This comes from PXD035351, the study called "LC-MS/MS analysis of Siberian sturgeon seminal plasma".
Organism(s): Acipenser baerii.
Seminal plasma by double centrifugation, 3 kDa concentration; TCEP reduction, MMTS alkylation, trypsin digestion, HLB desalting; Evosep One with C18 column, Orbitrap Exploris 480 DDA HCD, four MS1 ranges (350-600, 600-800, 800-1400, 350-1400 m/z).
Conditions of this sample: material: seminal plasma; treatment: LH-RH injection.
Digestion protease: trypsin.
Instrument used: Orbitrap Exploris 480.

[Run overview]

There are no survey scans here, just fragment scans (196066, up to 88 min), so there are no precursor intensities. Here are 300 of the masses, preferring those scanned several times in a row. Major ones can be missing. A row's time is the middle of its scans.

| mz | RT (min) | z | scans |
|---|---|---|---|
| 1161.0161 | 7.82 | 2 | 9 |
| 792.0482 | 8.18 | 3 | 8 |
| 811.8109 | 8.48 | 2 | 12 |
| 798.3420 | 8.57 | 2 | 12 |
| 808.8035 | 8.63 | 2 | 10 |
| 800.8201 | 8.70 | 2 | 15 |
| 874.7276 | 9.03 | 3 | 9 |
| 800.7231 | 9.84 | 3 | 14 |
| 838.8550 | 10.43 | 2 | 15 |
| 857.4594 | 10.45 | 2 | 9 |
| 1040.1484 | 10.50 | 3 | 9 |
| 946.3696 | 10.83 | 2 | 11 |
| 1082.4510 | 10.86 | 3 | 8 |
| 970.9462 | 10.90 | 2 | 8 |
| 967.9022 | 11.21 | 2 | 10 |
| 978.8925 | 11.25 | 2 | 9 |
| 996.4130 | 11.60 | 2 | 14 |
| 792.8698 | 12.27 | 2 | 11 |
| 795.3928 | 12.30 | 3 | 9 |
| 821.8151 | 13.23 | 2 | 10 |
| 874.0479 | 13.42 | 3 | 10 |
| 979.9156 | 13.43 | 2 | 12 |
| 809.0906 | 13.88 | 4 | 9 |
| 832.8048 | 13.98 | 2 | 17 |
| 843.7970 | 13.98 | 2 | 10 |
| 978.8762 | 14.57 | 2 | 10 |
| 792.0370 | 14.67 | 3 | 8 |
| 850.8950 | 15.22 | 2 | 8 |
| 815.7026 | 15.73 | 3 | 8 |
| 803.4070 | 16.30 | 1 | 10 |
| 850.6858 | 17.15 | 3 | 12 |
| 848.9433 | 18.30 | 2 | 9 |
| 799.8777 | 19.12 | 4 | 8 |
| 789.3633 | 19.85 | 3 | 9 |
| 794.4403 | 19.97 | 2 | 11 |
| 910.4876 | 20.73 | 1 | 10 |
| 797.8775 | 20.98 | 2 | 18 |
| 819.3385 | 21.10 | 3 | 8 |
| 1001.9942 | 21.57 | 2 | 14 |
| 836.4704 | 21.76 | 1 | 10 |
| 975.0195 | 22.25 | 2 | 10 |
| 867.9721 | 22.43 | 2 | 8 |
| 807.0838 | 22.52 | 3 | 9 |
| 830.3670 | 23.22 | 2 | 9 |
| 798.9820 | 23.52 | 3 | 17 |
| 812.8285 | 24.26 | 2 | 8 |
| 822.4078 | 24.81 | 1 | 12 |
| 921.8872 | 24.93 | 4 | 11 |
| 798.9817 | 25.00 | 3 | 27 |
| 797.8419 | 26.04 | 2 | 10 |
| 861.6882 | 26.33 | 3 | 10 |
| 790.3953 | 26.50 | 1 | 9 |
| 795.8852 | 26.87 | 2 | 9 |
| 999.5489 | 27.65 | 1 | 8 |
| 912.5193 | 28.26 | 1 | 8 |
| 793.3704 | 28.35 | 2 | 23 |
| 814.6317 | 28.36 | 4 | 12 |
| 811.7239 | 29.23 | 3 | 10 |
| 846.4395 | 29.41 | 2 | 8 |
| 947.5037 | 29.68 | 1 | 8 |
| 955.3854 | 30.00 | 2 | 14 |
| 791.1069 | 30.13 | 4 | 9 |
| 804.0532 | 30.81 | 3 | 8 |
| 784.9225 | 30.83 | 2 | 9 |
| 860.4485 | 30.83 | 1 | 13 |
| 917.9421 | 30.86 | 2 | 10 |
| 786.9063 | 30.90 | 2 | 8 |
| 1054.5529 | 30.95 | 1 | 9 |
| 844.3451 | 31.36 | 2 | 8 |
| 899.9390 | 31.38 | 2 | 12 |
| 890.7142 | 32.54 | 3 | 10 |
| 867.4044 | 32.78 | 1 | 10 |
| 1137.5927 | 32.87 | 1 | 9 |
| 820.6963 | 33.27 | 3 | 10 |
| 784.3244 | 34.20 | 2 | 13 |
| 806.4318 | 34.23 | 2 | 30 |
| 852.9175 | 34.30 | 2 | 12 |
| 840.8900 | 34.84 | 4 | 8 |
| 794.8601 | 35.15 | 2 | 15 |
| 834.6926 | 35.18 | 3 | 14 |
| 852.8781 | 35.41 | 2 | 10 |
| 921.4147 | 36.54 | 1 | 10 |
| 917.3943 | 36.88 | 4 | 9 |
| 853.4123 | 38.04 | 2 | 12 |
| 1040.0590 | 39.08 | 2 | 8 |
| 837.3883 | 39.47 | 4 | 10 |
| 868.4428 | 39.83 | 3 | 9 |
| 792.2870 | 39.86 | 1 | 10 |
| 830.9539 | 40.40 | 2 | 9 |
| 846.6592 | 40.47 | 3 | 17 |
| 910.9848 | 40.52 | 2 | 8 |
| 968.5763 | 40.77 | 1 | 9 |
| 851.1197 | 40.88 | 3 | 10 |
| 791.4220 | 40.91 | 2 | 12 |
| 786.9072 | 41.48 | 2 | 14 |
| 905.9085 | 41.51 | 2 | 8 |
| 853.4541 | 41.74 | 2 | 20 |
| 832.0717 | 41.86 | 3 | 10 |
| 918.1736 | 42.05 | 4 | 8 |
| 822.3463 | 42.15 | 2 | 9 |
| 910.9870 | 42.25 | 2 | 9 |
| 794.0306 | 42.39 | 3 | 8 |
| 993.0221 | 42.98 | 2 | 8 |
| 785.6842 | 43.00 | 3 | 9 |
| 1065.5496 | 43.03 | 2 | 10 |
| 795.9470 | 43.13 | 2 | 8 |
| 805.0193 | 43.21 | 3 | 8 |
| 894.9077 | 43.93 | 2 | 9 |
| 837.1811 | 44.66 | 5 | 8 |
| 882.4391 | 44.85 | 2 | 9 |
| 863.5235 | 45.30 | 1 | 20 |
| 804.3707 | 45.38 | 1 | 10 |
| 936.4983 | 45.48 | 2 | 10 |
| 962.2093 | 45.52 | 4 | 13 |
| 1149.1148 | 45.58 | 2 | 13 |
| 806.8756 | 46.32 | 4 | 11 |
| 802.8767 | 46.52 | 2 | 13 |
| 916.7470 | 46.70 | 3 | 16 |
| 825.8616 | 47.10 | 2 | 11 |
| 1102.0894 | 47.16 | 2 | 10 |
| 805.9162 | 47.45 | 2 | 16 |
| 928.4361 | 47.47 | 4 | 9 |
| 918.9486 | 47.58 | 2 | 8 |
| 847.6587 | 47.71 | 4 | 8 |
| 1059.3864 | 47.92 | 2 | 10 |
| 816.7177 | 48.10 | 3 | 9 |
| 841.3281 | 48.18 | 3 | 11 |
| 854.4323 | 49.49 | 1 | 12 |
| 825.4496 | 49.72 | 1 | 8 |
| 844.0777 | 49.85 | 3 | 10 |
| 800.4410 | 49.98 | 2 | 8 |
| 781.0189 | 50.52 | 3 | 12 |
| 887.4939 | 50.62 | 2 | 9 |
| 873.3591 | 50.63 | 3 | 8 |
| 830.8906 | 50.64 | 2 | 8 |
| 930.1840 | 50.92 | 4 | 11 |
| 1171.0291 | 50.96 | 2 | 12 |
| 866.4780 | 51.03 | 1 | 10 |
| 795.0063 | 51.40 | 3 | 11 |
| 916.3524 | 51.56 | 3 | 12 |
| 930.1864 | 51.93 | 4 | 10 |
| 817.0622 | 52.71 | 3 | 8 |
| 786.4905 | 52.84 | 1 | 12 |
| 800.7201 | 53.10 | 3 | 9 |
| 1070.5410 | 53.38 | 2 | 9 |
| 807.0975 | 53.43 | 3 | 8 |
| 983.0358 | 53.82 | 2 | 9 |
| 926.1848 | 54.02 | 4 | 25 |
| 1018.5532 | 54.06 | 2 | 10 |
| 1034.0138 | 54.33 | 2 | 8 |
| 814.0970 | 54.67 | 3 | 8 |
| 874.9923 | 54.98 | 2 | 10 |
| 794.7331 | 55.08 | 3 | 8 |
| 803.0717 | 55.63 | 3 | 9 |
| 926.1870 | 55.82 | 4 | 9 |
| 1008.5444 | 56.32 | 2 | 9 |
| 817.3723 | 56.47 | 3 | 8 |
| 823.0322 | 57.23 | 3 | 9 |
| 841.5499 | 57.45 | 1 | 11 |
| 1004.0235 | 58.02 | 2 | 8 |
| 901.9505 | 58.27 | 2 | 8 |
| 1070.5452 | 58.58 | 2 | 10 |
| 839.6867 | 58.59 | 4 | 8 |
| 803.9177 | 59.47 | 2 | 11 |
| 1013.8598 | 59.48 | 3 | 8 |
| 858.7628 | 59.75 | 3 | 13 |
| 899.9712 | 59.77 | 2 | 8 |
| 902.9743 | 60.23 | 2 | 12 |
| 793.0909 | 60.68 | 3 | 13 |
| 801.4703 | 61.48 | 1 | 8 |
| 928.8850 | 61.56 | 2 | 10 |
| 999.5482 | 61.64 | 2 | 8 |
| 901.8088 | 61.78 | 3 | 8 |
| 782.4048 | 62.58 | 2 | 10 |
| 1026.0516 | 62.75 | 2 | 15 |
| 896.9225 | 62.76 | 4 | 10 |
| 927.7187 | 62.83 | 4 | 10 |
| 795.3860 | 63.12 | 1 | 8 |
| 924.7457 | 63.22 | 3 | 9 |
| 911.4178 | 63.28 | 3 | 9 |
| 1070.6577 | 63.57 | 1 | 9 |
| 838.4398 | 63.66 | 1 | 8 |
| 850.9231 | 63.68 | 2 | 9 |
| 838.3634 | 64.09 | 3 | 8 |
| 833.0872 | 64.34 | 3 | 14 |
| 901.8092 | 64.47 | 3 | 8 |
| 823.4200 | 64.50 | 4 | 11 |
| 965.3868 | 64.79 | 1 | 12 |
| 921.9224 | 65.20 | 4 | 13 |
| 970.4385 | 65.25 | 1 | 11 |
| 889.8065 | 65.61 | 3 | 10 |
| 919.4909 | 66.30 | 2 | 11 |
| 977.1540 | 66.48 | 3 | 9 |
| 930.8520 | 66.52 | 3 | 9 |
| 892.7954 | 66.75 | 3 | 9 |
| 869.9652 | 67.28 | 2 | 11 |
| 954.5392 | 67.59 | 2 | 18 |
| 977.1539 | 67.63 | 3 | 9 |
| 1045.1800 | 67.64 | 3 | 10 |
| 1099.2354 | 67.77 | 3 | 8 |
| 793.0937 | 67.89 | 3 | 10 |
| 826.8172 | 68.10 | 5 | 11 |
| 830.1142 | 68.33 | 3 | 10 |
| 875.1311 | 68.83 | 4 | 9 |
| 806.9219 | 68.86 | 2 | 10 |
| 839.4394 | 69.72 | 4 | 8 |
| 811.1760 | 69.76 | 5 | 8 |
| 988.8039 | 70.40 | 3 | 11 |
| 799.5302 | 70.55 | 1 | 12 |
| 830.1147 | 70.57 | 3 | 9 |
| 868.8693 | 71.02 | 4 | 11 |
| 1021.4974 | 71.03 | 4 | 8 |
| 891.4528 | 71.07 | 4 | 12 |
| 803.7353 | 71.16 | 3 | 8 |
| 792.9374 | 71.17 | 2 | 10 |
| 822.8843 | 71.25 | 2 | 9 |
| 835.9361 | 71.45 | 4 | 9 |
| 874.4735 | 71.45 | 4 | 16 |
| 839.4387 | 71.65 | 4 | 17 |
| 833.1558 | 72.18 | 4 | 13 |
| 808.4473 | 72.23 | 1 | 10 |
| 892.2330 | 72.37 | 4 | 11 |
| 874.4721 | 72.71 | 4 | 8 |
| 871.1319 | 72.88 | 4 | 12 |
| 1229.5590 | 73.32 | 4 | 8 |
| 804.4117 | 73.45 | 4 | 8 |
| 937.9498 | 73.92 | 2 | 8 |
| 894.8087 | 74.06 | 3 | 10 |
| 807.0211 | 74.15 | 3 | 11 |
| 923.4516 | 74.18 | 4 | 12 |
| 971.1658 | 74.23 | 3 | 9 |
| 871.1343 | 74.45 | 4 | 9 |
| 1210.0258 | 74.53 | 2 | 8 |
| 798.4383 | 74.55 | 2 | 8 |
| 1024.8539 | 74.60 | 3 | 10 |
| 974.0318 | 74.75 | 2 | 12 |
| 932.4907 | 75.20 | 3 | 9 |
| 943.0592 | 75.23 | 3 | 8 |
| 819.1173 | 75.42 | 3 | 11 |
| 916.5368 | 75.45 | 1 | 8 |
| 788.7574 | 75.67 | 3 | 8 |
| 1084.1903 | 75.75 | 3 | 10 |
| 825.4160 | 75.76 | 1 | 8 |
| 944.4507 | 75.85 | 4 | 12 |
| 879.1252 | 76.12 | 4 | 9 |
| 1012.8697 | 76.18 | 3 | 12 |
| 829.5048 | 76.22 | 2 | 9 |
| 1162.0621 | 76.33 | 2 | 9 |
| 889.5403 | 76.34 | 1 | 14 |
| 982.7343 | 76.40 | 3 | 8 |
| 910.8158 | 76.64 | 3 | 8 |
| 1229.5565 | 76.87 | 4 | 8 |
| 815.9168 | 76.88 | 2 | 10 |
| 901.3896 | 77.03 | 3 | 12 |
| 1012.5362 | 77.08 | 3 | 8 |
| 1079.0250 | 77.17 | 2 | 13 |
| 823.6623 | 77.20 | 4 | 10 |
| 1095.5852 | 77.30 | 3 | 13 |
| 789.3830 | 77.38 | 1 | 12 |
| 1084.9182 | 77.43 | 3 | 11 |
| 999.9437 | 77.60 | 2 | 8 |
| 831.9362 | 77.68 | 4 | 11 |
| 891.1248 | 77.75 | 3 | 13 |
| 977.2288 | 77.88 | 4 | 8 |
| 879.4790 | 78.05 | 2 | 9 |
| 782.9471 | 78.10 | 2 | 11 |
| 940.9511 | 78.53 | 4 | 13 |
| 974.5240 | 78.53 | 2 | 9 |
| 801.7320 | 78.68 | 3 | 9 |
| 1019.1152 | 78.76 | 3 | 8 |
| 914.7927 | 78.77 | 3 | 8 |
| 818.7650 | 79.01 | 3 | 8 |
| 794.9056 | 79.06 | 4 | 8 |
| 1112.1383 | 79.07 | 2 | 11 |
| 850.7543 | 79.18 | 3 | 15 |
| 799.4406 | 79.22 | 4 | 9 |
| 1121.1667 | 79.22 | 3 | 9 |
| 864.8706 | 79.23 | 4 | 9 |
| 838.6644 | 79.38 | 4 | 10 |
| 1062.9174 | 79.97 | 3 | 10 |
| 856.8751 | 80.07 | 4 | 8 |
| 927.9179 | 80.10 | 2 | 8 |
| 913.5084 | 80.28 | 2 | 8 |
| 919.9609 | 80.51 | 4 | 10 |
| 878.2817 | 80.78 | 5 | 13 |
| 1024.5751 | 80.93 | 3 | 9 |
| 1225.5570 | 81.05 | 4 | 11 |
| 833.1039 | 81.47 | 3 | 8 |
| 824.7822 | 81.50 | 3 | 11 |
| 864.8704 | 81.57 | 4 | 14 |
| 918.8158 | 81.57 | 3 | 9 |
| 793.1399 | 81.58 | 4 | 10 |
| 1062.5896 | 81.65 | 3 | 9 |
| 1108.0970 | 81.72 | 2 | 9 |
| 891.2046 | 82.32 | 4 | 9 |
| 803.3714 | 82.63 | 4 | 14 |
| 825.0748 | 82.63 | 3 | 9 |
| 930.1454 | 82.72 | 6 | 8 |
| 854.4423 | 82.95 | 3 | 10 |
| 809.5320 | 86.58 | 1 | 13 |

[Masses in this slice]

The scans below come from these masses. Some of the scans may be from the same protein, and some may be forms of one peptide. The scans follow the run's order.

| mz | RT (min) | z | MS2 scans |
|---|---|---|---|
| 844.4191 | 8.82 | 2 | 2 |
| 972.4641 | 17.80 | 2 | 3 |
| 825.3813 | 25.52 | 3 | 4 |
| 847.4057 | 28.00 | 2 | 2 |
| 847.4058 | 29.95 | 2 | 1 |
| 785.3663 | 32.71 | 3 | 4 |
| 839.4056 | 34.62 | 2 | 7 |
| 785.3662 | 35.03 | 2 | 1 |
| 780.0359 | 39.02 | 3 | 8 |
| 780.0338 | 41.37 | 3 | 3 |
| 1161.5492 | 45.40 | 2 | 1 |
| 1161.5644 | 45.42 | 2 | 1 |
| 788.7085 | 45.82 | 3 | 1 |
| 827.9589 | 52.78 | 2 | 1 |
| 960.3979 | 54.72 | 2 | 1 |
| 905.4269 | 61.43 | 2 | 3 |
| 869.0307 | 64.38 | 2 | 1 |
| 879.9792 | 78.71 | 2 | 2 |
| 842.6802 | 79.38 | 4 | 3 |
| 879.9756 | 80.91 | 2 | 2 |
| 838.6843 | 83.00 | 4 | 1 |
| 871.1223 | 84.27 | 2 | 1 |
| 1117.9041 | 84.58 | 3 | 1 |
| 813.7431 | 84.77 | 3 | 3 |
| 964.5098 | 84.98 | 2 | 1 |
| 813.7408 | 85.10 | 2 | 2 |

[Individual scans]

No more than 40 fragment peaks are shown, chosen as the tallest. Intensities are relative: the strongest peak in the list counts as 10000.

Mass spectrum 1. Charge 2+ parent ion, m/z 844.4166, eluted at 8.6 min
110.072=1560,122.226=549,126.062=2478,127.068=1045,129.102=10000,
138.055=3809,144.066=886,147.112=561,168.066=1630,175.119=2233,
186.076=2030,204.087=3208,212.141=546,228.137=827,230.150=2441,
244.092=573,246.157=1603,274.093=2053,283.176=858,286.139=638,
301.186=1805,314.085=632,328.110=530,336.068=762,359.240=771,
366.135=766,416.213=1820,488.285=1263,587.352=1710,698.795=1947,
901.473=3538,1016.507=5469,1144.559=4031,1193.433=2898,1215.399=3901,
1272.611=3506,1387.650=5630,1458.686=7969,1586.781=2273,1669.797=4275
Proposed sequence: TKADQQDNAEVEIAR
Estimated probability: 0.99
Alternative assignments: none
Source protein: cAMP-dependent protein kinase type II-alpha regulatory subunit (EOD39_20732, A0A444UUM2, Acipenser ruthenus)
Fragment assignments: 175.119 y1, 212.141 b2-H2O, 230.150 b2, 244.092 internal DQ, 246.157 y2, 283.176 b3-H2O, 301.186 b3, 359.240 y3, 416.213 b4, 488.285 y4, 587.352 y5, 901.473 y8, 1016.507 y9, 1144.559 y10, 1272.611 y11, 1387.650 y12, 1458.686 y13, 1586.781 y14

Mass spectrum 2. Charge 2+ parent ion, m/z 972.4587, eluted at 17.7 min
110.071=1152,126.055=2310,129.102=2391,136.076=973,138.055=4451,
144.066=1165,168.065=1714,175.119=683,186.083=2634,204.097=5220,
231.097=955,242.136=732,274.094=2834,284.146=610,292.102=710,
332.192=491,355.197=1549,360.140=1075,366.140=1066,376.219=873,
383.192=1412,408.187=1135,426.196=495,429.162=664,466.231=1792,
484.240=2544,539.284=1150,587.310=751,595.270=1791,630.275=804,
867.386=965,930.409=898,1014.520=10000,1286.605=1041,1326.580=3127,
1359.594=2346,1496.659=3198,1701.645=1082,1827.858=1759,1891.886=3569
Proposed sequence: [Gln->pyro-Glu]-QTGITEESTPGSSVTTHTK
Estimated probability: 0.60
Alternative assignments: anything else (prob. 0.40)
Source protein: Fibrinogen alpha chain (EOD39_15605, A0A444UCK2, Acipenser ruthenus), if the peptide is right
Fragment assignments: 110.071 immonium H, 129.102 y1-H2O, 355.197 a4, 360.140 internal TEE, 383.192 b4, 466.231 b5-H2O, 484.240 b5, 587.310 y5, 595.270 b6-H2O, 930.409 b9, 1014.520 y10

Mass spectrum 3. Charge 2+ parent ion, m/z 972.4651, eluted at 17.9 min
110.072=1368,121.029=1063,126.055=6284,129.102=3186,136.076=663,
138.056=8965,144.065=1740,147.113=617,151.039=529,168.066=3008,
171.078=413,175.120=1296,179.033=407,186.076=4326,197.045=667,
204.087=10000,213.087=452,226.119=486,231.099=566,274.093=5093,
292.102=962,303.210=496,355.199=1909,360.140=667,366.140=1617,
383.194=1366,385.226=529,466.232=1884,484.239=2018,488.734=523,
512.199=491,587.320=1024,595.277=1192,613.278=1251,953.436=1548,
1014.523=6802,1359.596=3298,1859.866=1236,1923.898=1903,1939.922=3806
Proposed sequence: [Gln->pyro-Glu]-QTGITEESTPGSSVTTHTK
Estimated probability: 0.90
Alternative assignments: none
Source protein: Fibrinogen alpha chain (EOD39_15605, A0A444UCK2, Acipenser ruthenus)
Fragment assignments: 110.072 immonium H, 129.102 y1-H2O, 147.113 y1, 213.087 b2, 355.199 a4, 360.140 internal TEE, 383.194 b4, 385.226 y3, 466.232 b5-H2O, 484.239 b5, 587.320 y5, 595.277 b6-H2O, 613.278 b6, 1014.523 y10

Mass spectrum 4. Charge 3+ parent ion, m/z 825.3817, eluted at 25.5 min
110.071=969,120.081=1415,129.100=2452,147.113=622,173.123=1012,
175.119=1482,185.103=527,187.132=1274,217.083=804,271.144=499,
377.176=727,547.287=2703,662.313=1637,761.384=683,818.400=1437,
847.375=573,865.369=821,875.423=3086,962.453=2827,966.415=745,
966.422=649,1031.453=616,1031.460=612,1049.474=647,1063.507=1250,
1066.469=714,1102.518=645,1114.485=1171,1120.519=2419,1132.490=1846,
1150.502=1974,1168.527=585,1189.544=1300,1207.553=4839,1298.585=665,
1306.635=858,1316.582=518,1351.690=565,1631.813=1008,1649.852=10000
Proposed sequence: EGKGDSGSFTTTVSGTSGGVDGISDR
Estimated probability: 0.99
Alternative assignments: none
Source protein: Fibrinogen alpha chain (EOD39_15605, A0A444UCK2, Acipenser ruthenus)
Fragment assignments: 120.081 immonium F, 175.119 y1, 377.176 y3, 547.287 y5, 662.313 y6, 761.384 y7, 818.400 y8, 847.375 b9-H2O, 865.369 b9, 875.423 y9, 962.453 y10, 966.415 b10, 1049.474 b23^2, 1063.507 y11, 1102.518 y12-H2O, 1120.519 y12, 1150.502 b25^2, 1168.527 b12, 1189.544 y13-H2O, 1207.553 y13, 1306.635 y14

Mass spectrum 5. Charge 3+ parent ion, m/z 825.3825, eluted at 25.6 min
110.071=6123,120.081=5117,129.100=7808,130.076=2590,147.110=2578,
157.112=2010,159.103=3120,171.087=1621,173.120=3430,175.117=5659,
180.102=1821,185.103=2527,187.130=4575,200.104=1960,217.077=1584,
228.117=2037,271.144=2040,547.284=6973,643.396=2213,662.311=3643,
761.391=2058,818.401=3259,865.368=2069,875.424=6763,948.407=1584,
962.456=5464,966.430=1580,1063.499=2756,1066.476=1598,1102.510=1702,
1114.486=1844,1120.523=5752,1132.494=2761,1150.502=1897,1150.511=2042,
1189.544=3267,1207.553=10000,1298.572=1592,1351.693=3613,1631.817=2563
Same precursor as scan 4 and at about the same time. Recurring here: that scan's y5, y6, y8, y9, y10, y11, y12 and y13.
Proposed sequence: EGKGDSGSFTTTVSGTSGGVDGISDR
Estimated probability: 0.90
Alternative assignments: none
Source protein: Fibrinogen alpha chain (EOD39_15605, A0A444UCK2, Acipenser ruthenus)
Fragment assignments: 120.081 immonium F, 175.117 y1, 547.284 y5, 662.311 y6, 818.401 y8, 865.368 b9, 875.424 y9, 948.407 b10-H2O, 962.456 y10, 1063.499 y11, 1102.510 y12-H2O, 1120.523 y12, 1150.502 b12-H2O, 1150.511 b25^2, 1189.544 y13-H2O, 1207.553 y13

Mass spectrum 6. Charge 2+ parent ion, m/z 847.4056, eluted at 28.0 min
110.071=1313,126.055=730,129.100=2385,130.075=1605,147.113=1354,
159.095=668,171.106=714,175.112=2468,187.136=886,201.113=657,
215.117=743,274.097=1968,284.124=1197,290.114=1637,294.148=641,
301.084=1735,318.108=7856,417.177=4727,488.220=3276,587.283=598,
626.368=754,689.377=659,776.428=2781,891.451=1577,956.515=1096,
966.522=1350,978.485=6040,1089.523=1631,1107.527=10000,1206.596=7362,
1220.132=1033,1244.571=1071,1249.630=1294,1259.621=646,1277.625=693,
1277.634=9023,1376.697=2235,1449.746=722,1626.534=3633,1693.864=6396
Proposed sequence: DW[Oxidation]VAVESDSSDALKR
Estimated probability: 0.75
Alternative assignments: anything else (prob. 0.25)
Source protein: Cytosolic non-specific dipeptidase (EOD39_5334, A0A444UEK5, Acipenser ruthenus), if the peptide is right
Fragment assignments: 290.114 a2, 318.108 b2, 417.177 b3, 587.283 b5, 776.428 y7, 891.451 y8, 978.485 y9, 1089.523 y10-H2O, 1107.527 y10, 1206.596 y11, 1259.621 y12-H2O, 1277.634 y12, 1376.697 y13

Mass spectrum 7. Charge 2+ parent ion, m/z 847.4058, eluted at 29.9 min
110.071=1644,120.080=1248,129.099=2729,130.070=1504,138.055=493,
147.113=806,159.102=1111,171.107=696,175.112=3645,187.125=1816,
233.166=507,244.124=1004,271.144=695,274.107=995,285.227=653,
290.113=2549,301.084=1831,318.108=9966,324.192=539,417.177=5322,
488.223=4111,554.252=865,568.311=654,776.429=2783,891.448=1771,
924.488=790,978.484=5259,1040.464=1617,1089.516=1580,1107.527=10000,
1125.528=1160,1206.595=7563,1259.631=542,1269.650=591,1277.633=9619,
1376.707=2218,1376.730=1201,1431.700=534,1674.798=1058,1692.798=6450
Proposed sequence: DW[Oxidation]VAVESDSSDALKR
Estimated probability: 0.75
Alternative assignments: anything else (prob. 0.25)
Source protein: Cytosolic non-specific dipeptidase (EOD39_5334, A0A444UEK5, Acipenser ruthenus), if the peptide is right
Fragment assignments: 290.113 a2, 318.108 b2, 417.177 b3, 776.429 y7, 891.448 y8, 978.484 y9, 1089.516 y10-H2O, 1107.527 y10, 1206.595 y11, 1259.631 y12-H2O, 1277.633 y12, 1376.707 y13

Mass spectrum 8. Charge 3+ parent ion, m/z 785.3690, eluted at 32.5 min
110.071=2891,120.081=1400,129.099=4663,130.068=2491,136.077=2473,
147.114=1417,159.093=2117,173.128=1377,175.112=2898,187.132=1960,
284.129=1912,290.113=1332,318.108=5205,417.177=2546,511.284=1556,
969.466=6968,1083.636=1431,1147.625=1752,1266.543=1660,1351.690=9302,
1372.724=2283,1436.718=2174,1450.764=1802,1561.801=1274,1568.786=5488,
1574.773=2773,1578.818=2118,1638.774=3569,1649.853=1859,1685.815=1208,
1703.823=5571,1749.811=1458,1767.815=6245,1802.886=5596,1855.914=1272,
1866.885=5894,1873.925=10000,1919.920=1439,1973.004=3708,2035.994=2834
Proposed sequence: DW[Oxidation]VAVESDSSDALKRDELM[Oxidation]R
Estimated probability: 0.40
Alternative assignments: anything else (prob. 0.60)
Source protein: Cytosolic non-specific dipeptidase (EOD39_5334, A0A444UEK5, Acipenser ruthenus), if the peptide is right
Fragment assignments: 159.093 immonium W, 290.113 a2, 318.108 b2, 417.177 b3, 969.466 y17^2, 1147.625 y9, 1372.724 y12-CH4SO, 1436.718 y12, 1574.773 y14-CH4SO, 1638.774 y14, 1703.823 y15-CH4SO, 1749.811 y15-H2O, 1767.815 y15, 1802.886 y16-CH4SO, 1866.885 y16, 1873.925 y17-CH4SO, 1919.920 y17-H2O, 1973.004 y18-CH4SO

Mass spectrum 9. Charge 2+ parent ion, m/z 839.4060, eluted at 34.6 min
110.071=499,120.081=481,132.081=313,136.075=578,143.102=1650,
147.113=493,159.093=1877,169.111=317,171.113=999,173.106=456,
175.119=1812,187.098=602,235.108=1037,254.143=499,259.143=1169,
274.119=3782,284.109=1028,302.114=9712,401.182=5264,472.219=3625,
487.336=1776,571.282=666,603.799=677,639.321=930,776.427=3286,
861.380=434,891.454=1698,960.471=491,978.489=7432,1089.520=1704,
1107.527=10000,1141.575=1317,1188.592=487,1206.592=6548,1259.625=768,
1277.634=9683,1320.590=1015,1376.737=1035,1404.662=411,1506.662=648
Proposed sequence: DWVAVESDSSDALKR
Estimated probability: 0.99
Alternative assignments: none
Source protein: Cytosolic non-specific dipeptidase (EOD39_5334, A0A444UEK5, Acipenser ruthenus)
Fragment assignments: 159.093 immonium W, 171.113 internal VA, 175.119 y1, 274.119 a2, 302.114 b2, 401.182 b3, 472.219 b4, 487.336 y4, 571.282 b5, 603.799 y11^2, 639.321 y12^2, 776.427 y7, 891.454 y8, 960.471 y9-H2O, 978.489 y9, 1089.520 y10-H2O, 1107.527 y10, 1188.592 y11-H2O, 1206.592 y11, 1259.625 y12-H2O, 1277.634 y12

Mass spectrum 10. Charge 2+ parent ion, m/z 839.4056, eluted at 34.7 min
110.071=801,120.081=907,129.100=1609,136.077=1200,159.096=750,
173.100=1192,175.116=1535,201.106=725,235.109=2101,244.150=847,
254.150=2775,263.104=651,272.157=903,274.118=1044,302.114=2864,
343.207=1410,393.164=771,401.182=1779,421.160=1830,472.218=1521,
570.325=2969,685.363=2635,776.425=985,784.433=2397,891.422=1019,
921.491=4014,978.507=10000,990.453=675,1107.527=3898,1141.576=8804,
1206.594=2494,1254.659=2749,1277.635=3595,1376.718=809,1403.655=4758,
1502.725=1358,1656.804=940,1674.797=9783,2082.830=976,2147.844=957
Same precursor as scan 9 and at about the same time. The peaks in common include that scan's b2, b3, b4, y1, y7, y10, y11 and y12.
Proposed sequence: DWVAVESDSSDALKR
Estimated probability: 0.90
Alternative assignments: none
Source protein: Cytosolic non-specific dipeptidase (EOD39_5334, A0A444UEK5, Acipenser ruthenus)
Fragment assignments: 175.116 y1, 274.118 a2, 302.114 b2, 401.182 b3, 472.218 b4, 776.425 y7, 1107.527 y10, 1206.594 y11, 1277.635 y12, 1376.718 y13

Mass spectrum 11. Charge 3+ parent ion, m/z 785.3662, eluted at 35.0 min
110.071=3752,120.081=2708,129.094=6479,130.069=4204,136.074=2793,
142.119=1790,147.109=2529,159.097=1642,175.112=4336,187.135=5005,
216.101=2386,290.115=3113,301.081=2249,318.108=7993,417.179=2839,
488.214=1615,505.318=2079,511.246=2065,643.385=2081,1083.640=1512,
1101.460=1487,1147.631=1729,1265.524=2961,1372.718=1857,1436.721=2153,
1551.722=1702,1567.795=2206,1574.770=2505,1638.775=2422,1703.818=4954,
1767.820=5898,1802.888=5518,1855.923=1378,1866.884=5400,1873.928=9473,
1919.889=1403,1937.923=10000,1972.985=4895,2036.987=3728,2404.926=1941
Proposed sequence: DW[Oxidation]VAVESDSSDALKRDELM[Oxidation]R
Estimated probability: 0.40
Alternative assignments: anything else (prob. 0.60)
Source protein: Cytosolic non-specific dipeptidase (EOD39_5334, A0A444UEK5, Acipenser ruthenus), if the peptide is right
Fragment assignments: 290.115 a2, 318.108 b2, 417.179 b3, 488.214 b4, 1147.631 y9, 1372.718 y12-CH4SO, 1436.721 y12, 1574.770 y14-CH4SO, 1638.775 y14, 1703.818 y15-CH4SO, 1767.820 y15, 1802.888 y16-CH4SO, 1866.884 y16, 1873.928 y17-CH4SO, 1937.923 y17, 1972.985 y18-CH4SO, 2036.987 y18

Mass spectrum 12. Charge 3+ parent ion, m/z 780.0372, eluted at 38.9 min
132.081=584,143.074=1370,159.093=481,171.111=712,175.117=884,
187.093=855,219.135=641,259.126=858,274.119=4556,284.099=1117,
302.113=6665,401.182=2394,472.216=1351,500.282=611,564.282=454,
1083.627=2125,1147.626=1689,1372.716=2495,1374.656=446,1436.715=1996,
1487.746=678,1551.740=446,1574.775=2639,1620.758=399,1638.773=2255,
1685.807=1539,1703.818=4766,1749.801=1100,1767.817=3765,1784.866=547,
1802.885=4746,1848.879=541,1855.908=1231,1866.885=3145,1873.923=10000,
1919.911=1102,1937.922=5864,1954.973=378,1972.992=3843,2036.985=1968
Relative to scan 9, the neutral mass is about 660.29 Da heavier. Shared peaks include scan 9's b2, b3, b4 and y1. Moved by the same mass: that scan's y4 to 1147.626 (y9 here), y7 to 1436.715 (y12 here), y8 to 1551.740 (y13 here), y9 to 1638.773 (y14 here), y10 to 1767.817 (y15 here).
Proposed sequence: DWVAVESDSSDALKRDELM[Oxidation]R
Estimated probability: 0.99
Alternative assignments: none
Source protein: Cytosolic non-specific dipeptidase (EOD39_5334, A0A444UEK5, Acipenser ruthenus)
Fragment assignments: 159.093 immonium W, 171.111 internal VA, 175.117 y1, 274.119 a2, 302.113 b2, 401.182 b3, 472.216 b4, 500.282 y4-CH4SO, 564.282 y4, 1083.627 y9-CH4SO, 1147.626 y9, 1372.716 y12-CH4SO, 1436.715 y12, 1487.746 y13-CH4SO, 1551.740 y13, 1574.775 y14-CH4SO, 1620.758 y14-H2O, 1638.773 y14, 1703.818 y15-CH4SO, 1749.801 y15-H2O, 1767.817 y15, 1802.885 y16-CH4SO, 1848.879 y16-H2O, 1866.885 y16, 1873.923 y17-CH4SO, 1919.911 y17-H2O, 1937.922 y17, 1972.992 y18-CH4SO, 2036.985 y18

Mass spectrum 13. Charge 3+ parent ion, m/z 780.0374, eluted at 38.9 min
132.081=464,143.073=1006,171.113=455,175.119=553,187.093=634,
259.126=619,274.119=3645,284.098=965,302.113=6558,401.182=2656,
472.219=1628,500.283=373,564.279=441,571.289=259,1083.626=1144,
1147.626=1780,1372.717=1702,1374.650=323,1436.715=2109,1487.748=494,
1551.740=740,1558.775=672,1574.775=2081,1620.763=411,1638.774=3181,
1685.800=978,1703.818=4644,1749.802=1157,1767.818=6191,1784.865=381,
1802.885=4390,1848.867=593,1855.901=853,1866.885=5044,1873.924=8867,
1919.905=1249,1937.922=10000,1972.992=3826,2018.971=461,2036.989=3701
The same precursor as scan 12 and at about the same time. The peaks in common include scan 12's y9, y12, y13, y14, y15, y16, y17 and y18.
Proposed sequence: DWVAVESDSSDALKRDELM[Oxidation]R
Estimated probability: 0.99
Alternative assignments: none
Source protein: Cytosolic non-specific dipeptidase (EOD39_5334, A0A444UEK5, Acipenser ruthenus)
Fragment assignments: 171.113 internal VA, 175.119 y1, 274.119 a2, 302.113 b2, 401.182 b3, 472.219 b4, 500.283 y4-CH4SO, 564.279 y4, 571.289 b5, 1083.626 y9-CH4SO, 1147.626 y9, 1372.717 y12-CH4SO, 1436.715 y12, 1487.748 y13-CH4SO, 1551.740 y13, 1574.775 y14-CH4SO, 1620.763 y14-H2O, 1638.774 y14, 1703.818 y15-CH4SO, 1749.802 y15-H2O, 1767.818 y15, 1802.885 y16-CH4SO, 1848.867 y16-H2O, 1866.885 y16, 1873.924 y17-CH4SO, 1919.905 y17-H2O, 1937.922 y17, 1972.992 y18-CH4SO, 2018.971 y18-H2O, 2036.989 y18

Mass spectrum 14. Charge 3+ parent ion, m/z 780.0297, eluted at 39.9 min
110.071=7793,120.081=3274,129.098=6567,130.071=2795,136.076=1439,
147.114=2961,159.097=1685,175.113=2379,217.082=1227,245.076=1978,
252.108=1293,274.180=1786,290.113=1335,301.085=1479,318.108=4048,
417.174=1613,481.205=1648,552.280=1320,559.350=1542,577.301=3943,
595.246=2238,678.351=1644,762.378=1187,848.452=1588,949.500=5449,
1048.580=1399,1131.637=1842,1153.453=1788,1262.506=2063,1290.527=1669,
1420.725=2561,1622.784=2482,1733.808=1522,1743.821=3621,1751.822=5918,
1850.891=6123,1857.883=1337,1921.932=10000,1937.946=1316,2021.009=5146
Proposed sequence: DW[Oxidation]VAVESDSSDALKRDELMR
Estimated probability: 0.40
Alternative assignments: anything else (prob. 0.60)
Source protein: Cytosolic non-specific dipeptidase (EOD39_5334, A0A444UEK5, Acipenser ruthenus), if the peptide is right
Fragment assignments: 290.113 a2, 318.108 b2, 417.174 b3, 1131.637 y9, 1420.725 y12, 1622.784 y14, 1733.808 y15-H2O, 1751.822 y15, 1850.891 y16, 1921.932 y17, 2021.009 y18

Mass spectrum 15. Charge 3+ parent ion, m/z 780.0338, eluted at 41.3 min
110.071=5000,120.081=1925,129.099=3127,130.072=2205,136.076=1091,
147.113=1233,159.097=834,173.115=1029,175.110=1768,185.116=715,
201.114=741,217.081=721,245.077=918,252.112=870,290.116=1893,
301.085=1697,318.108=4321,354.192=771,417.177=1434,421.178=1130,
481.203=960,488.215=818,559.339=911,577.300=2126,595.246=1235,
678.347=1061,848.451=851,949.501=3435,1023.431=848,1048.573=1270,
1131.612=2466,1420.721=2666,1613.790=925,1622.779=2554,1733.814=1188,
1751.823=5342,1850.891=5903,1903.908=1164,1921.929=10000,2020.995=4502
Proposed sequence: DW[Oxidation]VAVESDSSDALKRDELMR
Estimated probability: 0.40
Alternative assignments: anything else (prob. 0.60)
Source protein: Cytosolic non-specific dipeptidase (EOD39_5334, A0A444UEK5, Acipenser ruthenus), if the peptide is right
Fragment assignments: 217.081 internal ES, 245.077 internal DE, 290.116 a2, 318.108 b2, 417.177 b3, 488.215 b4, 1420.721 y12, 1622.779 y14, 1733.814 y15-H2O, 1751.823 y15, 1850.891 y16, 1903.908 y17-H2O, 1921.929 y17, 2020.995 y18

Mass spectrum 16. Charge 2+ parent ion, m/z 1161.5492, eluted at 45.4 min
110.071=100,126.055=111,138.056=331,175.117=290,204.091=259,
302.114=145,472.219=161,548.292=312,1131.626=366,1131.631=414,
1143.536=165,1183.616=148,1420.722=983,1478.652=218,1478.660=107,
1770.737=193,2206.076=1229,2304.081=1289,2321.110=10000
Relative to scan 12, this peptide measures about 16.01 Da lighter. The peaks in common include scan 12's b2, b4 and y1. Shifted by that mass: scan 12's y9 to 1131.631, y12 to 1420.722.
Proposed sequence: DWVAVESDSSDALKRDELMR
Estimated probability: 0.90
Alternative assignments: none
Source protein: Cytosolic non-specific dipeptidase (EOD39_5334, A0A444UEK5, Acipenser ruthenus)
Fragment assignments: 175.117 y1, 302.114 b2, 472.219 b4, 1131.631 y9, 1420.722 y12

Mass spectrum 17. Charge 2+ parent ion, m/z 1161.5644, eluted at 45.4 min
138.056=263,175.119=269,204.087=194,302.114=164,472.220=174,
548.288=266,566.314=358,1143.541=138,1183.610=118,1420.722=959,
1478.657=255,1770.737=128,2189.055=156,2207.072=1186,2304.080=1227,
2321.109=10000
Same precursor as scan 16 and at about the same time. Recurring here: scan 16's b2, b4, y1 and y12.
Proposed sequence: DWVAVESDSSDALKRDELMR
Estimated probability: 0.90
Alternative assignments: none
Source protein: Cytosolic non-specific dipeptidase (EOD39_5334, A0A444UEK5, Acipenser ruthenus)
Fragment assignments: 175.119 y1, 302.114 b2, 472.220 b4, 548.288 y4, 1420.722 y12, 2189.055 y19-H2O, 2207.072 y19

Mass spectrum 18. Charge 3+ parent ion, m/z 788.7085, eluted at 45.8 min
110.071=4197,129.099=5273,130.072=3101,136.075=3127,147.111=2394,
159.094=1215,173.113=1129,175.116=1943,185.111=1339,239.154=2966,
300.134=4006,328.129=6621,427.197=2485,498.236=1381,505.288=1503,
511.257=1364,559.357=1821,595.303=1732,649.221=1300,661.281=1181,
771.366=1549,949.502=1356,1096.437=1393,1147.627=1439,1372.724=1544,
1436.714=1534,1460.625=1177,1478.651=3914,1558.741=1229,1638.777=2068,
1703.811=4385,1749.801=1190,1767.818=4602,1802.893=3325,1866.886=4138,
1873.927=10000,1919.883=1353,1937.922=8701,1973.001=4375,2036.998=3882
Proposed sequence: [Delta:H(2)C(2)]-DWVAVESDSSDALKRDELM[Oxidation]R
Estimated probability: 0.35
Alternative assignments: anything else (prob. 0.65)
Source protein: Cytosolic non-specific dipeptidase (EOD39_5334, A0A444UEK5, Acipenser ruthenus), if the peptide is right
Fragment assignments: 159.094 immonium W, 300.134 a2, 328.129 b2, 427.197 b3, 498.236 b4, 1147.627 y9, 1372.724 y12-CH4SO, 1436.714 y12, 1638.777 y14, 1703.811 y15-CH4SO, 1749.801 y15-H2O, 1767.818 y15, 1802.893 y16-CH4SO, 1866.886 y16, 1873.927 y17-CH4SO, 1937.922 y17, 1973.001 y18-CH4SO, 2036.998 y18

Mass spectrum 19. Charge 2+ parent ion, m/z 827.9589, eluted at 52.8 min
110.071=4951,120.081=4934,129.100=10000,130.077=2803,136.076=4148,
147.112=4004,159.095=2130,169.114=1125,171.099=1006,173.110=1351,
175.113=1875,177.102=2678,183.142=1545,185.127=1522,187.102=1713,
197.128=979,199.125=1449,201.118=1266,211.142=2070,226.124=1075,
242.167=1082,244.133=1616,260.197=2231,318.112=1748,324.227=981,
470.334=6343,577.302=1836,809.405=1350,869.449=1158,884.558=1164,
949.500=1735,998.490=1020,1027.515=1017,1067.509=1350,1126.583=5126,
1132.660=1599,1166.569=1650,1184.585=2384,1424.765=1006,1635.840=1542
Proposed sequence: KTYETFVESVPLLK with an M+1 precursor
Estimated probability: 0.99
Alternative assignments: none
Source protein: cAMP-dependent protein kinase type II-alpha regulatory subunit (EOD39_20732, A0A444UUM2, Acipenser ruthenus)
Fragment assignments: 120.081 immonium F, 136.076 immonium Y, 147.112 y1, 260.197 y2, 324.227 internal PLL, 470.334 y4, 869.449 b7, 884.558 y8, 998.490 b8, 1067.509 b9-H2O, 1132.660 y10, 1166.569 b10-H2O, 1184.585 b10, 1424.765 y12

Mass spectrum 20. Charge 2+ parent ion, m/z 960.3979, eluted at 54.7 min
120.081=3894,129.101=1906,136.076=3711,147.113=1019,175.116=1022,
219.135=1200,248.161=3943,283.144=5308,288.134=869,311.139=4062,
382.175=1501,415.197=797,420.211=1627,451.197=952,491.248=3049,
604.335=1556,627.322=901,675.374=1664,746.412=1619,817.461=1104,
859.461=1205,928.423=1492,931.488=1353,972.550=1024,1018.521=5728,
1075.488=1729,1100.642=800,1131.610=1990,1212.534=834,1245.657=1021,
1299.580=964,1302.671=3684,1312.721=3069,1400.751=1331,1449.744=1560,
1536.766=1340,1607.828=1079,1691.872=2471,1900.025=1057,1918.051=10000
Proposed sequence: GDGDFESHFGEDFSAFR
Estimated probability: 0.90
Alternative assignments: none
Source protein: Fibrinogen alpha chain (EOD39_15605, A0A444UCK2, Acipenser ruthenus)
Fragment assignments: 120.081 immonium F, 175.116 y1, 627.322 y5, 928.423 y8, 1075.488 y9, 1212.534 y10, 1299.580 y11

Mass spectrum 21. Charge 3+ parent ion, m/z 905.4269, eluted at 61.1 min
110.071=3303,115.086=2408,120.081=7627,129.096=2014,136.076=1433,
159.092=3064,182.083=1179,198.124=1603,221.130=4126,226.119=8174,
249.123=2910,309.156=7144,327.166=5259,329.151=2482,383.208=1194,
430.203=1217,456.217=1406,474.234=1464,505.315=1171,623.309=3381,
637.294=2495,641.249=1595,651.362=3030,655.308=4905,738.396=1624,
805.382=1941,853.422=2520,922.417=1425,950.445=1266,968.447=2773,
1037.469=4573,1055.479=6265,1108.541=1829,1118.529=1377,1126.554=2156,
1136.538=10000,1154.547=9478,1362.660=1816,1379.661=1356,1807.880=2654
Proposed sequence: not identified

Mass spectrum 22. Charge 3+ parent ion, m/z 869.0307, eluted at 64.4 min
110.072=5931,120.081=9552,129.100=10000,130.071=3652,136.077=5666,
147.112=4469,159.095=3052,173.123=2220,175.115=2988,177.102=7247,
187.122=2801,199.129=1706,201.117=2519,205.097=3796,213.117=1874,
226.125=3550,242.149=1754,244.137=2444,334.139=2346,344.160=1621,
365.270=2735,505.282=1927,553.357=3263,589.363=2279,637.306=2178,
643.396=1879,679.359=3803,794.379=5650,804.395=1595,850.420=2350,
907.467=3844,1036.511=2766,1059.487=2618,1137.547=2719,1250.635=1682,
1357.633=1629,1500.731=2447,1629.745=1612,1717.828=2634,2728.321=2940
Proposed sequence: M[Oxidation]EDGWDTEPYN[Deamidated]LTEIN[Deamidated]GNLYGR
Estimated probability: 0.40
Alternative assignments: MEDGW[Oxidation]DTEPYN[Deamidated]LTEIN[Deamidated]GNLYGR (prob. 0.25); M[Oxidation]EDGWDTEPYNLTEIN[Deamidated]GNLYGR with an M+1 precursor (prob. 0.10); MEDGWDTEP[Oxidation]YN[Deamidated]LTEIN[Deamidated]GNLYGR (prob. 0.05); anything else (prob. 0.20)
Source protein: a variant or close relative of Cytosolic non-specific dipeptidase (EOD39_5334, A0A444UEK5, Acipenser ruthenus)
Fragment assignments for the leading candidate: 136.077 immonium Y, 679.359 y6, 794.379 y7, 804.395 y14-H2O^2, 907.467 y8, 1036.511 y9, 1137.547 y10, 1250.635 y11

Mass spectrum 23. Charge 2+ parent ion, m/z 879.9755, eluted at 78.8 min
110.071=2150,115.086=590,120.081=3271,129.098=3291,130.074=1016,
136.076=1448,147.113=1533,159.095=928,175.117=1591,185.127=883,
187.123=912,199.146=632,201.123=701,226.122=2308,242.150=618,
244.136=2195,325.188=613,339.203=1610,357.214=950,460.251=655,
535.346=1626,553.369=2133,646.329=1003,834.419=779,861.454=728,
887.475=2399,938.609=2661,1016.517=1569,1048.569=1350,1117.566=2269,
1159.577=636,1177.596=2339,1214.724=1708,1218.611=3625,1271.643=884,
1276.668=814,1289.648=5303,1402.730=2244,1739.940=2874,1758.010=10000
Proposed sequence: AATIIATTEGALWGLDR
Estimated probability: 0.99
Alternative assignments: none
Source protein: cAMP-dependent protein kinase type II-alpha regulatory subunit (EOD39_20732, A0A444UUM2, Acipenser ruthenus)
Fragment assignments: 115.086 a2, 175.117 y1, 242.150 internal GAL, 339.203 b4-H2O, 357.214 b4, 460.251 y4, 646.329 y5, 887.475 y8, 1016.517 y9, 1117.566 y10, 1218.611 y11, 1271.643 y12-H2O, 1289.648 y12, 1402.730 y13

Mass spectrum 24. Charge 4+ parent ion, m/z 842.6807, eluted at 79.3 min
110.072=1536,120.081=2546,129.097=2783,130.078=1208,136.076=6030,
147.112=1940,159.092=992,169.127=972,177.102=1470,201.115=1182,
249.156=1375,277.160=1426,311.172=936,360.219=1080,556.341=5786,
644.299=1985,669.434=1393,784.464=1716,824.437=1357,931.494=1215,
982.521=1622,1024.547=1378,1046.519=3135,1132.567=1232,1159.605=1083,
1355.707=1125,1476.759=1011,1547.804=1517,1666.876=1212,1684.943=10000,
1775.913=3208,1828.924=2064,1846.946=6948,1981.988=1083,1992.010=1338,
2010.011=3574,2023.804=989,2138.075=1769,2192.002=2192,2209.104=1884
Proposed sequence: GASDNKAPVLAW[Oxidation]IHAVEAYQALDM[Oxidation]DLPVNVK
Estimated probability: 0.65
Alternative assignments: GASDNKAPVLAWIH[Oxidation]AVEAYQALDM[Oxidation]DLPVNVK (prob. 0.05); anything else (prob. 0.30)
Localization is not certain.
Source protein: Cytosolic non-specific dipeptidase (EOD39_5334, A0A444UEK5, Acipenser ruthenus), if the peptide is right
Fragment assignments for the leading candidate: 110.072 immonium H, 136.076 immonium Y, 147.112 y1, 159.092 immonium W, 311.172 internal PVN, 360.219 y3, 556.341 y5, 644.299 b7, 669.434 y6, 784.464 y7, 931.494 y8, 982.521 y9-CH4SO, 1024.547 b11, 1046.519 y9, 1159.605 y10, 1476.759 b14, 1547.804 b15, 1775.913 b17, 1828.924 b18-H2O, 1846.946 b18, 1992.010 b19-H2O, 2010.011 b19, 2138.075 b20, 2209.104 b21

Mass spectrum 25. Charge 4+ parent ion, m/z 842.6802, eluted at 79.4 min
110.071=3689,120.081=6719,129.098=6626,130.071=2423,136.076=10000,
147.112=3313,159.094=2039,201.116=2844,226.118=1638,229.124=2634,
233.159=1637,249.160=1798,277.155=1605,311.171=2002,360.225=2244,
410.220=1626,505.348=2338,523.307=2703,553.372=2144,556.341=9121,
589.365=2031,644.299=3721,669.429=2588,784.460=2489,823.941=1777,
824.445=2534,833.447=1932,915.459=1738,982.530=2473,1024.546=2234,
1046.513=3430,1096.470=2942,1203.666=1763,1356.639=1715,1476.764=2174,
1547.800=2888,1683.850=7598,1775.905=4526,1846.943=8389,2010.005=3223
Proposed sequence: GASDNKAPVLAW[Oxidation]IHAVEAYQALDM[Oxidation]DLPVNVK
Estimated probability: 0.35
Alternative assignments: anything else (prob. 0.65)
Source protein: Cytosolic non-specific dipeptidase (EOD39_5334, A0A444UEK5, Acipenser ruthenus), if the peptide is right
Fragment assignments: 110.071 immonium H, 136.076 immonium Y, 147.112 y1, 159.094 immonium W, 311.171 internal PVN, 360.225 y3, 556.341 y5, 644.299 b7, 669.429 y6, 784.460 y7, 823.941 b16^2, 824.445 b16^2 iso1, 915.459 b18-NH3^2, 1024.546 b11, 1046.513 y9, 1476.764 b14, 1547.800 b15, 1775.905 b17, 1846.943 b18, 2010.005 b19

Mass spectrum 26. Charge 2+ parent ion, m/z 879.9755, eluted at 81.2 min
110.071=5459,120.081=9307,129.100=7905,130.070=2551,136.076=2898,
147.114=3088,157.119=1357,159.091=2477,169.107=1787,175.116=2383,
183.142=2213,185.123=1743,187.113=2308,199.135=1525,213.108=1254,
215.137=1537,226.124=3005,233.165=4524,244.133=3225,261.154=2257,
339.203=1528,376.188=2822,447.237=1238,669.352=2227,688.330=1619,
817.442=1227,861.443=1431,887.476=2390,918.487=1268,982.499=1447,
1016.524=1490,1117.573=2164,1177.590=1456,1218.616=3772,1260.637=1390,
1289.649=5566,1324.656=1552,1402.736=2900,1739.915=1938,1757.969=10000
The same precursor as scan 23, but 2 min later. Recurring here: scan 23's y1, y8, y9, y10, y11, y12 and y13.
Proposed sequence: AATIIATTEGALWGLDR
Estimated probability: 0.99
Alternative assignments: none
Source protein: cAMP-dependent protein kinase type II-alpha regulatory subunit (EOD39_20732, A0A444UUM2, Acipenser ruthenus)
Fragment assignments: 159.091 immonium W, 175.116 y1, 244.133 b3, 339.203 b4-H2O, 887.476 y8, 1016.524 y9, 1117.573 y10, 1218.616 y11, 1289.649 y12, 1402.736 y13

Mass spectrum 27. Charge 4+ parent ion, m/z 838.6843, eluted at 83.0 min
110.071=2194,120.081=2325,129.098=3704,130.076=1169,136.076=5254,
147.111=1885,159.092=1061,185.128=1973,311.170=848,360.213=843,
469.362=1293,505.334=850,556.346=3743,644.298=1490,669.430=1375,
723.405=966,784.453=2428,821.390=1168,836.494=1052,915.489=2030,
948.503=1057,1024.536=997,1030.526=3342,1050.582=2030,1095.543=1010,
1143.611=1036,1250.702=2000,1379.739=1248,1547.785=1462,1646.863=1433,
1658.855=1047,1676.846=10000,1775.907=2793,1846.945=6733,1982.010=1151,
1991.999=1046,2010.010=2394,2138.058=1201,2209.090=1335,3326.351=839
Proposed sequence: GASDNKAPVLAW[Oxidation]IHAVEAYQALDMDLPVNVK
Estimated probability: 0.65
Alternative assignments: GASDNKAPVLAWIH[Oxidation]AVEAYQALDMDLPVNVK (prob. 0.05); anything else (prob. 0.30)
Localization is not certain.
Source protein: Cytosolic non-specific dipeptidase (EOD39_5334, A0A444UEK5, Acipenser ruthenus), if the peptide is right
Fragment assignments for the leading candidate: 110.071 immonium H, 136.076 immonium Y, 147.111 y1, 159.092 immonium W, 185.128 internal LA, 311.170 internal PVN, 556.346 y5, 644.298 b7, 669.430 y6, 784.453 y7, 915.489 y8, 1024.536 b11, 1030.526 y9, 1143.611 y10, 1547.785 b15, 1646.863 b16, 1775.907 b17, 1846.945 b18, 1982.010 a19, 1991.999 b19-H2O, 2010.010 b19, 2138.058 b20, 2209.090 b21

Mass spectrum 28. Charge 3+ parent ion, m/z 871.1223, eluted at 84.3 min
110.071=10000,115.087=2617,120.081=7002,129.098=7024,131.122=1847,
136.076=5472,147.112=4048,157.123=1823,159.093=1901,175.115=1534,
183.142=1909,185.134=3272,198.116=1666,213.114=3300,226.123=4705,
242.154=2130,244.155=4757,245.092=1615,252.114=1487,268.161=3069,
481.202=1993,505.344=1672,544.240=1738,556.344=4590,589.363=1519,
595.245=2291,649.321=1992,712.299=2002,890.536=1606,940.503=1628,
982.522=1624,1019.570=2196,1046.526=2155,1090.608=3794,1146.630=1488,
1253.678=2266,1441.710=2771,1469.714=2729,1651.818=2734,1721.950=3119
Proposed sequence: VLAWIHAVEAYQALDM[Oxidation]DLPVNVK
Estimated probability: 0.90
Alternative assignments: none
Source protein: Cytosolic non-specific dipeptidase (EOD39_5334, A0A444UEK5, Acipenser ruthenus)
Fragment assignments: 110.071 immonium H, 136.076 immonium Y, 147.112 y1, 159.093 immonium W, 556.344 y5, 890.536 b8, 982.522 y9-CH4SO, 1019.570 b9, 1046.526 y9, 1090.608 b10, 1253.678 b11

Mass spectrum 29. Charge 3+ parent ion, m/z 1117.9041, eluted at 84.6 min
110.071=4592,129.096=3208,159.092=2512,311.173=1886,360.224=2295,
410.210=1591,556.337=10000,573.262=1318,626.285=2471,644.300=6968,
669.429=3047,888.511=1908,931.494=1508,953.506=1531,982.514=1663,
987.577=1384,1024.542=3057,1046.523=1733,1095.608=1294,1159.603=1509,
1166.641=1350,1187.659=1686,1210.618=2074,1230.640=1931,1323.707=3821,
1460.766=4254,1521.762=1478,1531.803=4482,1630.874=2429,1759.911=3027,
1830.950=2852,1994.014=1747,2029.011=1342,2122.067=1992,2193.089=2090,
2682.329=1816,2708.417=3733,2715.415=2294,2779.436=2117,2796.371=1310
Proposed sequence: unknown

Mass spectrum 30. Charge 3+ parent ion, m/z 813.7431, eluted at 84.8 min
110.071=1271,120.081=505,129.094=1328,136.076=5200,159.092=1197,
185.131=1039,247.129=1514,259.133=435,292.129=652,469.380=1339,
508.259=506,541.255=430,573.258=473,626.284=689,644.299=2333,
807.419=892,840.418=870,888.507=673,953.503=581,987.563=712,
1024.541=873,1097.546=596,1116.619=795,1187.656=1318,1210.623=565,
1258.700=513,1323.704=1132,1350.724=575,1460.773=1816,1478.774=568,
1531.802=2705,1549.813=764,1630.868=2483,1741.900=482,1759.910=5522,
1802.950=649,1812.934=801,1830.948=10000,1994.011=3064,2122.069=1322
Proposed sequence: GASDNKAPVLAWIHAVEAYQALD
Estimated probability: 0.99
Alternative assignments: none
Source protein: Cytosolic non-specific dipeptidase (EOD39_5334, A0A444UEK5, Acipenser ruthenus)
Fragment assignments: 110.071 immonium H, 136.076 immonium Y, 159.092 immonium W, 247.129 y2, 292.129 internal YQ, 573.258 b6, 626.284 b7-H2O, 644.299 b7, 807.419 b16-NH3^2, 840.418 b9, 953.503 b10, 1024.541 b11, 1210.623 b12, 1323.704 b13, 1460.773 b14, 1531.802 b15, 1630.868 b16, 1741.900 b17-H2O, 1759.910 b17, 1802.950 a18, 1812.934 b18-H2O, 1830.948 b18, 1994.011 b19, 2122.069 b20

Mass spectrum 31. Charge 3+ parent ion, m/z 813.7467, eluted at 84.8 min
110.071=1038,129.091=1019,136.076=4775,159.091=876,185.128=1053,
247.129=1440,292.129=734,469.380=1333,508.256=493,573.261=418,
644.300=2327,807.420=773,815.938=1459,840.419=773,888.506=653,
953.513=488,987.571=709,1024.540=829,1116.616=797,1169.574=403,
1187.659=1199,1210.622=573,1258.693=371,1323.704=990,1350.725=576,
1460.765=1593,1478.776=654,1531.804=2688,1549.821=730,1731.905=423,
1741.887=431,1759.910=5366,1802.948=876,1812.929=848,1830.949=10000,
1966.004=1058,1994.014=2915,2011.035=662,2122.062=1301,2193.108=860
The same precursor as scan 30 and at about the same time. The peaks in common include that scan's b13, b14, b15, b17, b18, b19, b20 and y2.
Proposed sequence: GASDNKAPVLAWIHAVEAYQALD
Estimated probability: 0.99
Alternative assignments: none
Source protein: Cytosolic non-specific dipeptidase (EOD39_5334, A0A444UEK5, Acipenser ruthenus)
Fragment assignments: 110.071 immonium H, 136.076 immonium Y, 159.091 immonium W, 185.128 internal LA, 247.129 y2, 292.129 internal YQ, 573.261 b6, 644.300 b7, 807.420 b16-NH3^2, 815.938 b16^2, 840.419 b9, 953.513 b10, 1024.540 b11, 1210.622 b12, 1323.704 b13, 1460.765 b14, 1531.804 b15, 1741.887 b17-H2O, 1759.910 b17, 1802.948 a18, 1812.929 b18-H2O, 1830.949 b18, 1994.014 b19, 2122.062 b20, 2193.108 b21

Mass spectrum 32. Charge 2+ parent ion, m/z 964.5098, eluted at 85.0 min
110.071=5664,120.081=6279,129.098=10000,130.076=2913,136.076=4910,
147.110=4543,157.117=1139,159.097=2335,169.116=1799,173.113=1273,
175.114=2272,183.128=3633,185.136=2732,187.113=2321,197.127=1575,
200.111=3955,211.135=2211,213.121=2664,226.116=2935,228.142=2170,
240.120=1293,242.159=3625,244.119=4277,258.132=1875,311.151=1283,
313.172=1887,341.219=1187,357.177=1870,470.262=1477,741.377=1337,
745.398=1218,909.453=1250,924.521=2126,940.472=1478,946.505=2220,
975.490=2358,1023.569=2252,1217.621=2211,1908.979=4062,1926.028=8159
Proposed sequence: LLNEIQELTEEVEQIK
Estimated probability: 0.90
Alternative assignments: none
Source protein: Dynactin subunit 2-A (EOD39_17070, A0A444V4D0, Acipenser ruthenus)
Fragment assignments: 147.110 y1, 341.219 b3, 470.262 b4, 745.398 y6, 975.490 y8, 1217.621 y10

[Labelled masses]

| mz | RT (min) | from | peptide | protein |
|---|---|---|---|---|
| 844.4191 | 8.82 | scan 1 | TKADQQDNAEVEIAR | cAMP-dependent protein kinase type II-alpha regulatory subunit (A0A444UUM2) |
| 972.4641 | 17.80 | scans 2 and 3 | [Gln->pyro-Glu]-QTGITEESTPGSSVTTHTK | Fibrinogen alpha chain (A0A444UCK2) |
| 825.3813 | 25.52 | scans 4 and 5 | EGKGDSGSFTTTVSGTSGGVDGISDR | Fibrinogen alpha chain (A0A444UCK2) |
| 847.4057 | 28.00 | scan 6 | DW[Oxidation]VAVESDSSDALKR (uncertain) | Cytosolic non-specific dipeptidase (A0A444UEK5), if the peptide is right |
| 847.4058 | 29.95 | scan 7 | DW[Oxidation]VAVESDSSDALKR (uncertain) | Cytosolic non-specific dipeptidase (A0A444UEK5), if the peptide is right |
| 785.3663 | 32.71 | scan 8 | DW[Oxidation]VAVESDSSDALKRDELM[Oxidation]R (only a guess) | Cytosolic non-specific dipeptidase (A0A444UEK5), if the peptide is right |
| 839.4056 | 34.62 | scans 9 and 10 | DWVAVESDSSDALKR | Cytosolic non-specific dipeptidase (A0A444UEK5) |
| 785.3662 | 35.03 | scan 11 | DW[Oxidation]VAVESDSSDALKRDELM[Oxidation]R (only a guess) | Cytosolic non-specific dipeptidase (A0A444UEK5), if the peptide is right |
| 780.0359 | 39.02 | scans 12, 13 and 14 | DWVAVESDSSDALKRDELM[Oxidation]R | Cytosolic non-specific dipeptidase (A0A444UEK5) |
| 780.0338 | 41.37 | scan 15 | DW[Oxidation]VAVESDSSDALKRDELMR (only a guess) | Cytosolic non-specific dipeptidase (A0A444UEK5), if the peptide is right |
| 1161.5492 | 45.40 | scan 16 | DWVAVESDSSDALKRDELMR | Cytosolic non-specific dipeptidase (A0A444UEK5) |
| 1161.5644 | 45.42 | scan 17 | DWVAVESDSSDALKRDELMR | Cytosolic non-specific dipeptidase (A0A444UEK5) |
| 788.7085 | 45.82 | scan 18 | [Delta:H(2)C(2)]-DWVAVESDSSDALKRDELM[Oxidation]R (only a guess) | Cytosolic non-specific dipeptidase (A0A444UEK5), if the peptide is right |
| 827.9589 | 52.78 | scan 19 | KTYETFVESVPLLK with an M+1 precursor | cAMP-dependent protein kinase type II-alpha regulatory subunit (A0A444UUM2) |
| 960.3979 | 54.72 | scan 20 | GDGDFESHFGEDFSAFR | Fibrinogen alpha chain (A0A444UCK2) |
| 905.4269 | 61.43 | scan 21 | unknown | - |
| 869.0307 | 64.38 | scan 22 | M[Oxidation]EDGWDTEPYN[Deamidated]LTEIN[Deamidated]GNLYGR (modification uncertain) | a variant or close relative of Cytosolic non-specific dipeptidase (A0A444UEK5) |
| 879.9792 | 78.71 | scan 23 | AATIIATTEGALWGLDR | cAMP-dependent protein kinase type II-alpha regulatory subunit (A0A444UUM2) |
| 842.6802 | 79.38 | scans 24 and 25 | GASDNKAPVLAW[Oxidation]IHAVEAYQALDM[Oxidation]DLPVNVK (uncertain) | Cytosolic non-specific dipeptidase (A0A444UEK5), if the peptide is right |
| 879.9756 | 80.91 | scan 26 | AATIIATTEGALWGLDR | cAMP-dependent protein kinase type II-alpha regulatory subunit (A0A444UUM2) |
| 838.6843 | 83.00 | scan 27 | GASDNKAPVLAW[Oxidation]IHAVEAYQALDMDLPVNVK (uncertain) | Cytosolic non-specific dipeptidase (A0A444UEK5), if the peptide is right |
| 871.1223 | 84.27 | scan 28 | VLAWIHAVEAYQALDM[Oxidation]DLPVNVK | Cytosolic non-specific dipeptidase (A0A444UEK5) |
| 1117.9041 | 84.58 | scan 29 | unknown | - |
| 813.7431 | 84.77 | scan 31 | GASDNKAPVLAWIHAVEAYQALD | Cytosolic non-specific dipeptidase (A0A444UEK5) |
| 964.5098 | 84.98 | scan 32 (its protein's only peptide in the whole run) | LLNEIQELTEEVEQIK | Dynactin subunit 2-A (A0A444V4D0) (rests on one peptide) |
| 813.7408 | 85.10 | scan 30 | GASDNKAPVLAWIHAVEAYQALD | Cytosolic non-specific dipeptidase (A0A444UEK5) |

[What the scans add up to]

- Scans 1, 19, 23 and 26: 3 peptides of cAMP-dependent protein kinase type II-alpha regulatory subunit (EOD39_20732, A0A444UUM2, Acipenser ruthenus). These scans cover residues 194-210, 226-239 and 290-304 of its 344 residues.
- Scans 3, 4, 5 and 20: 3 peptides of Fibrinogen alpha chain (EOD39_15605, A0A444UCK2, Acipenser ruthenus). These scans cover residues 222-240, 290-315 and 369-385 of its 440 residues. Scan 2 may belong here too.
- Scans 9, 10, 12, 13, 16, 17, 22, 28, 30 and 31: 5 peptides of Cytosolic non-specific dipeptidase (EOD39_5334, A0A444UEK5, Acipenser ruthenus) or of its close relatives. Scans 6, 7, 8, 11, 14, 15, 18, 24, 25 and 27 may belong here too.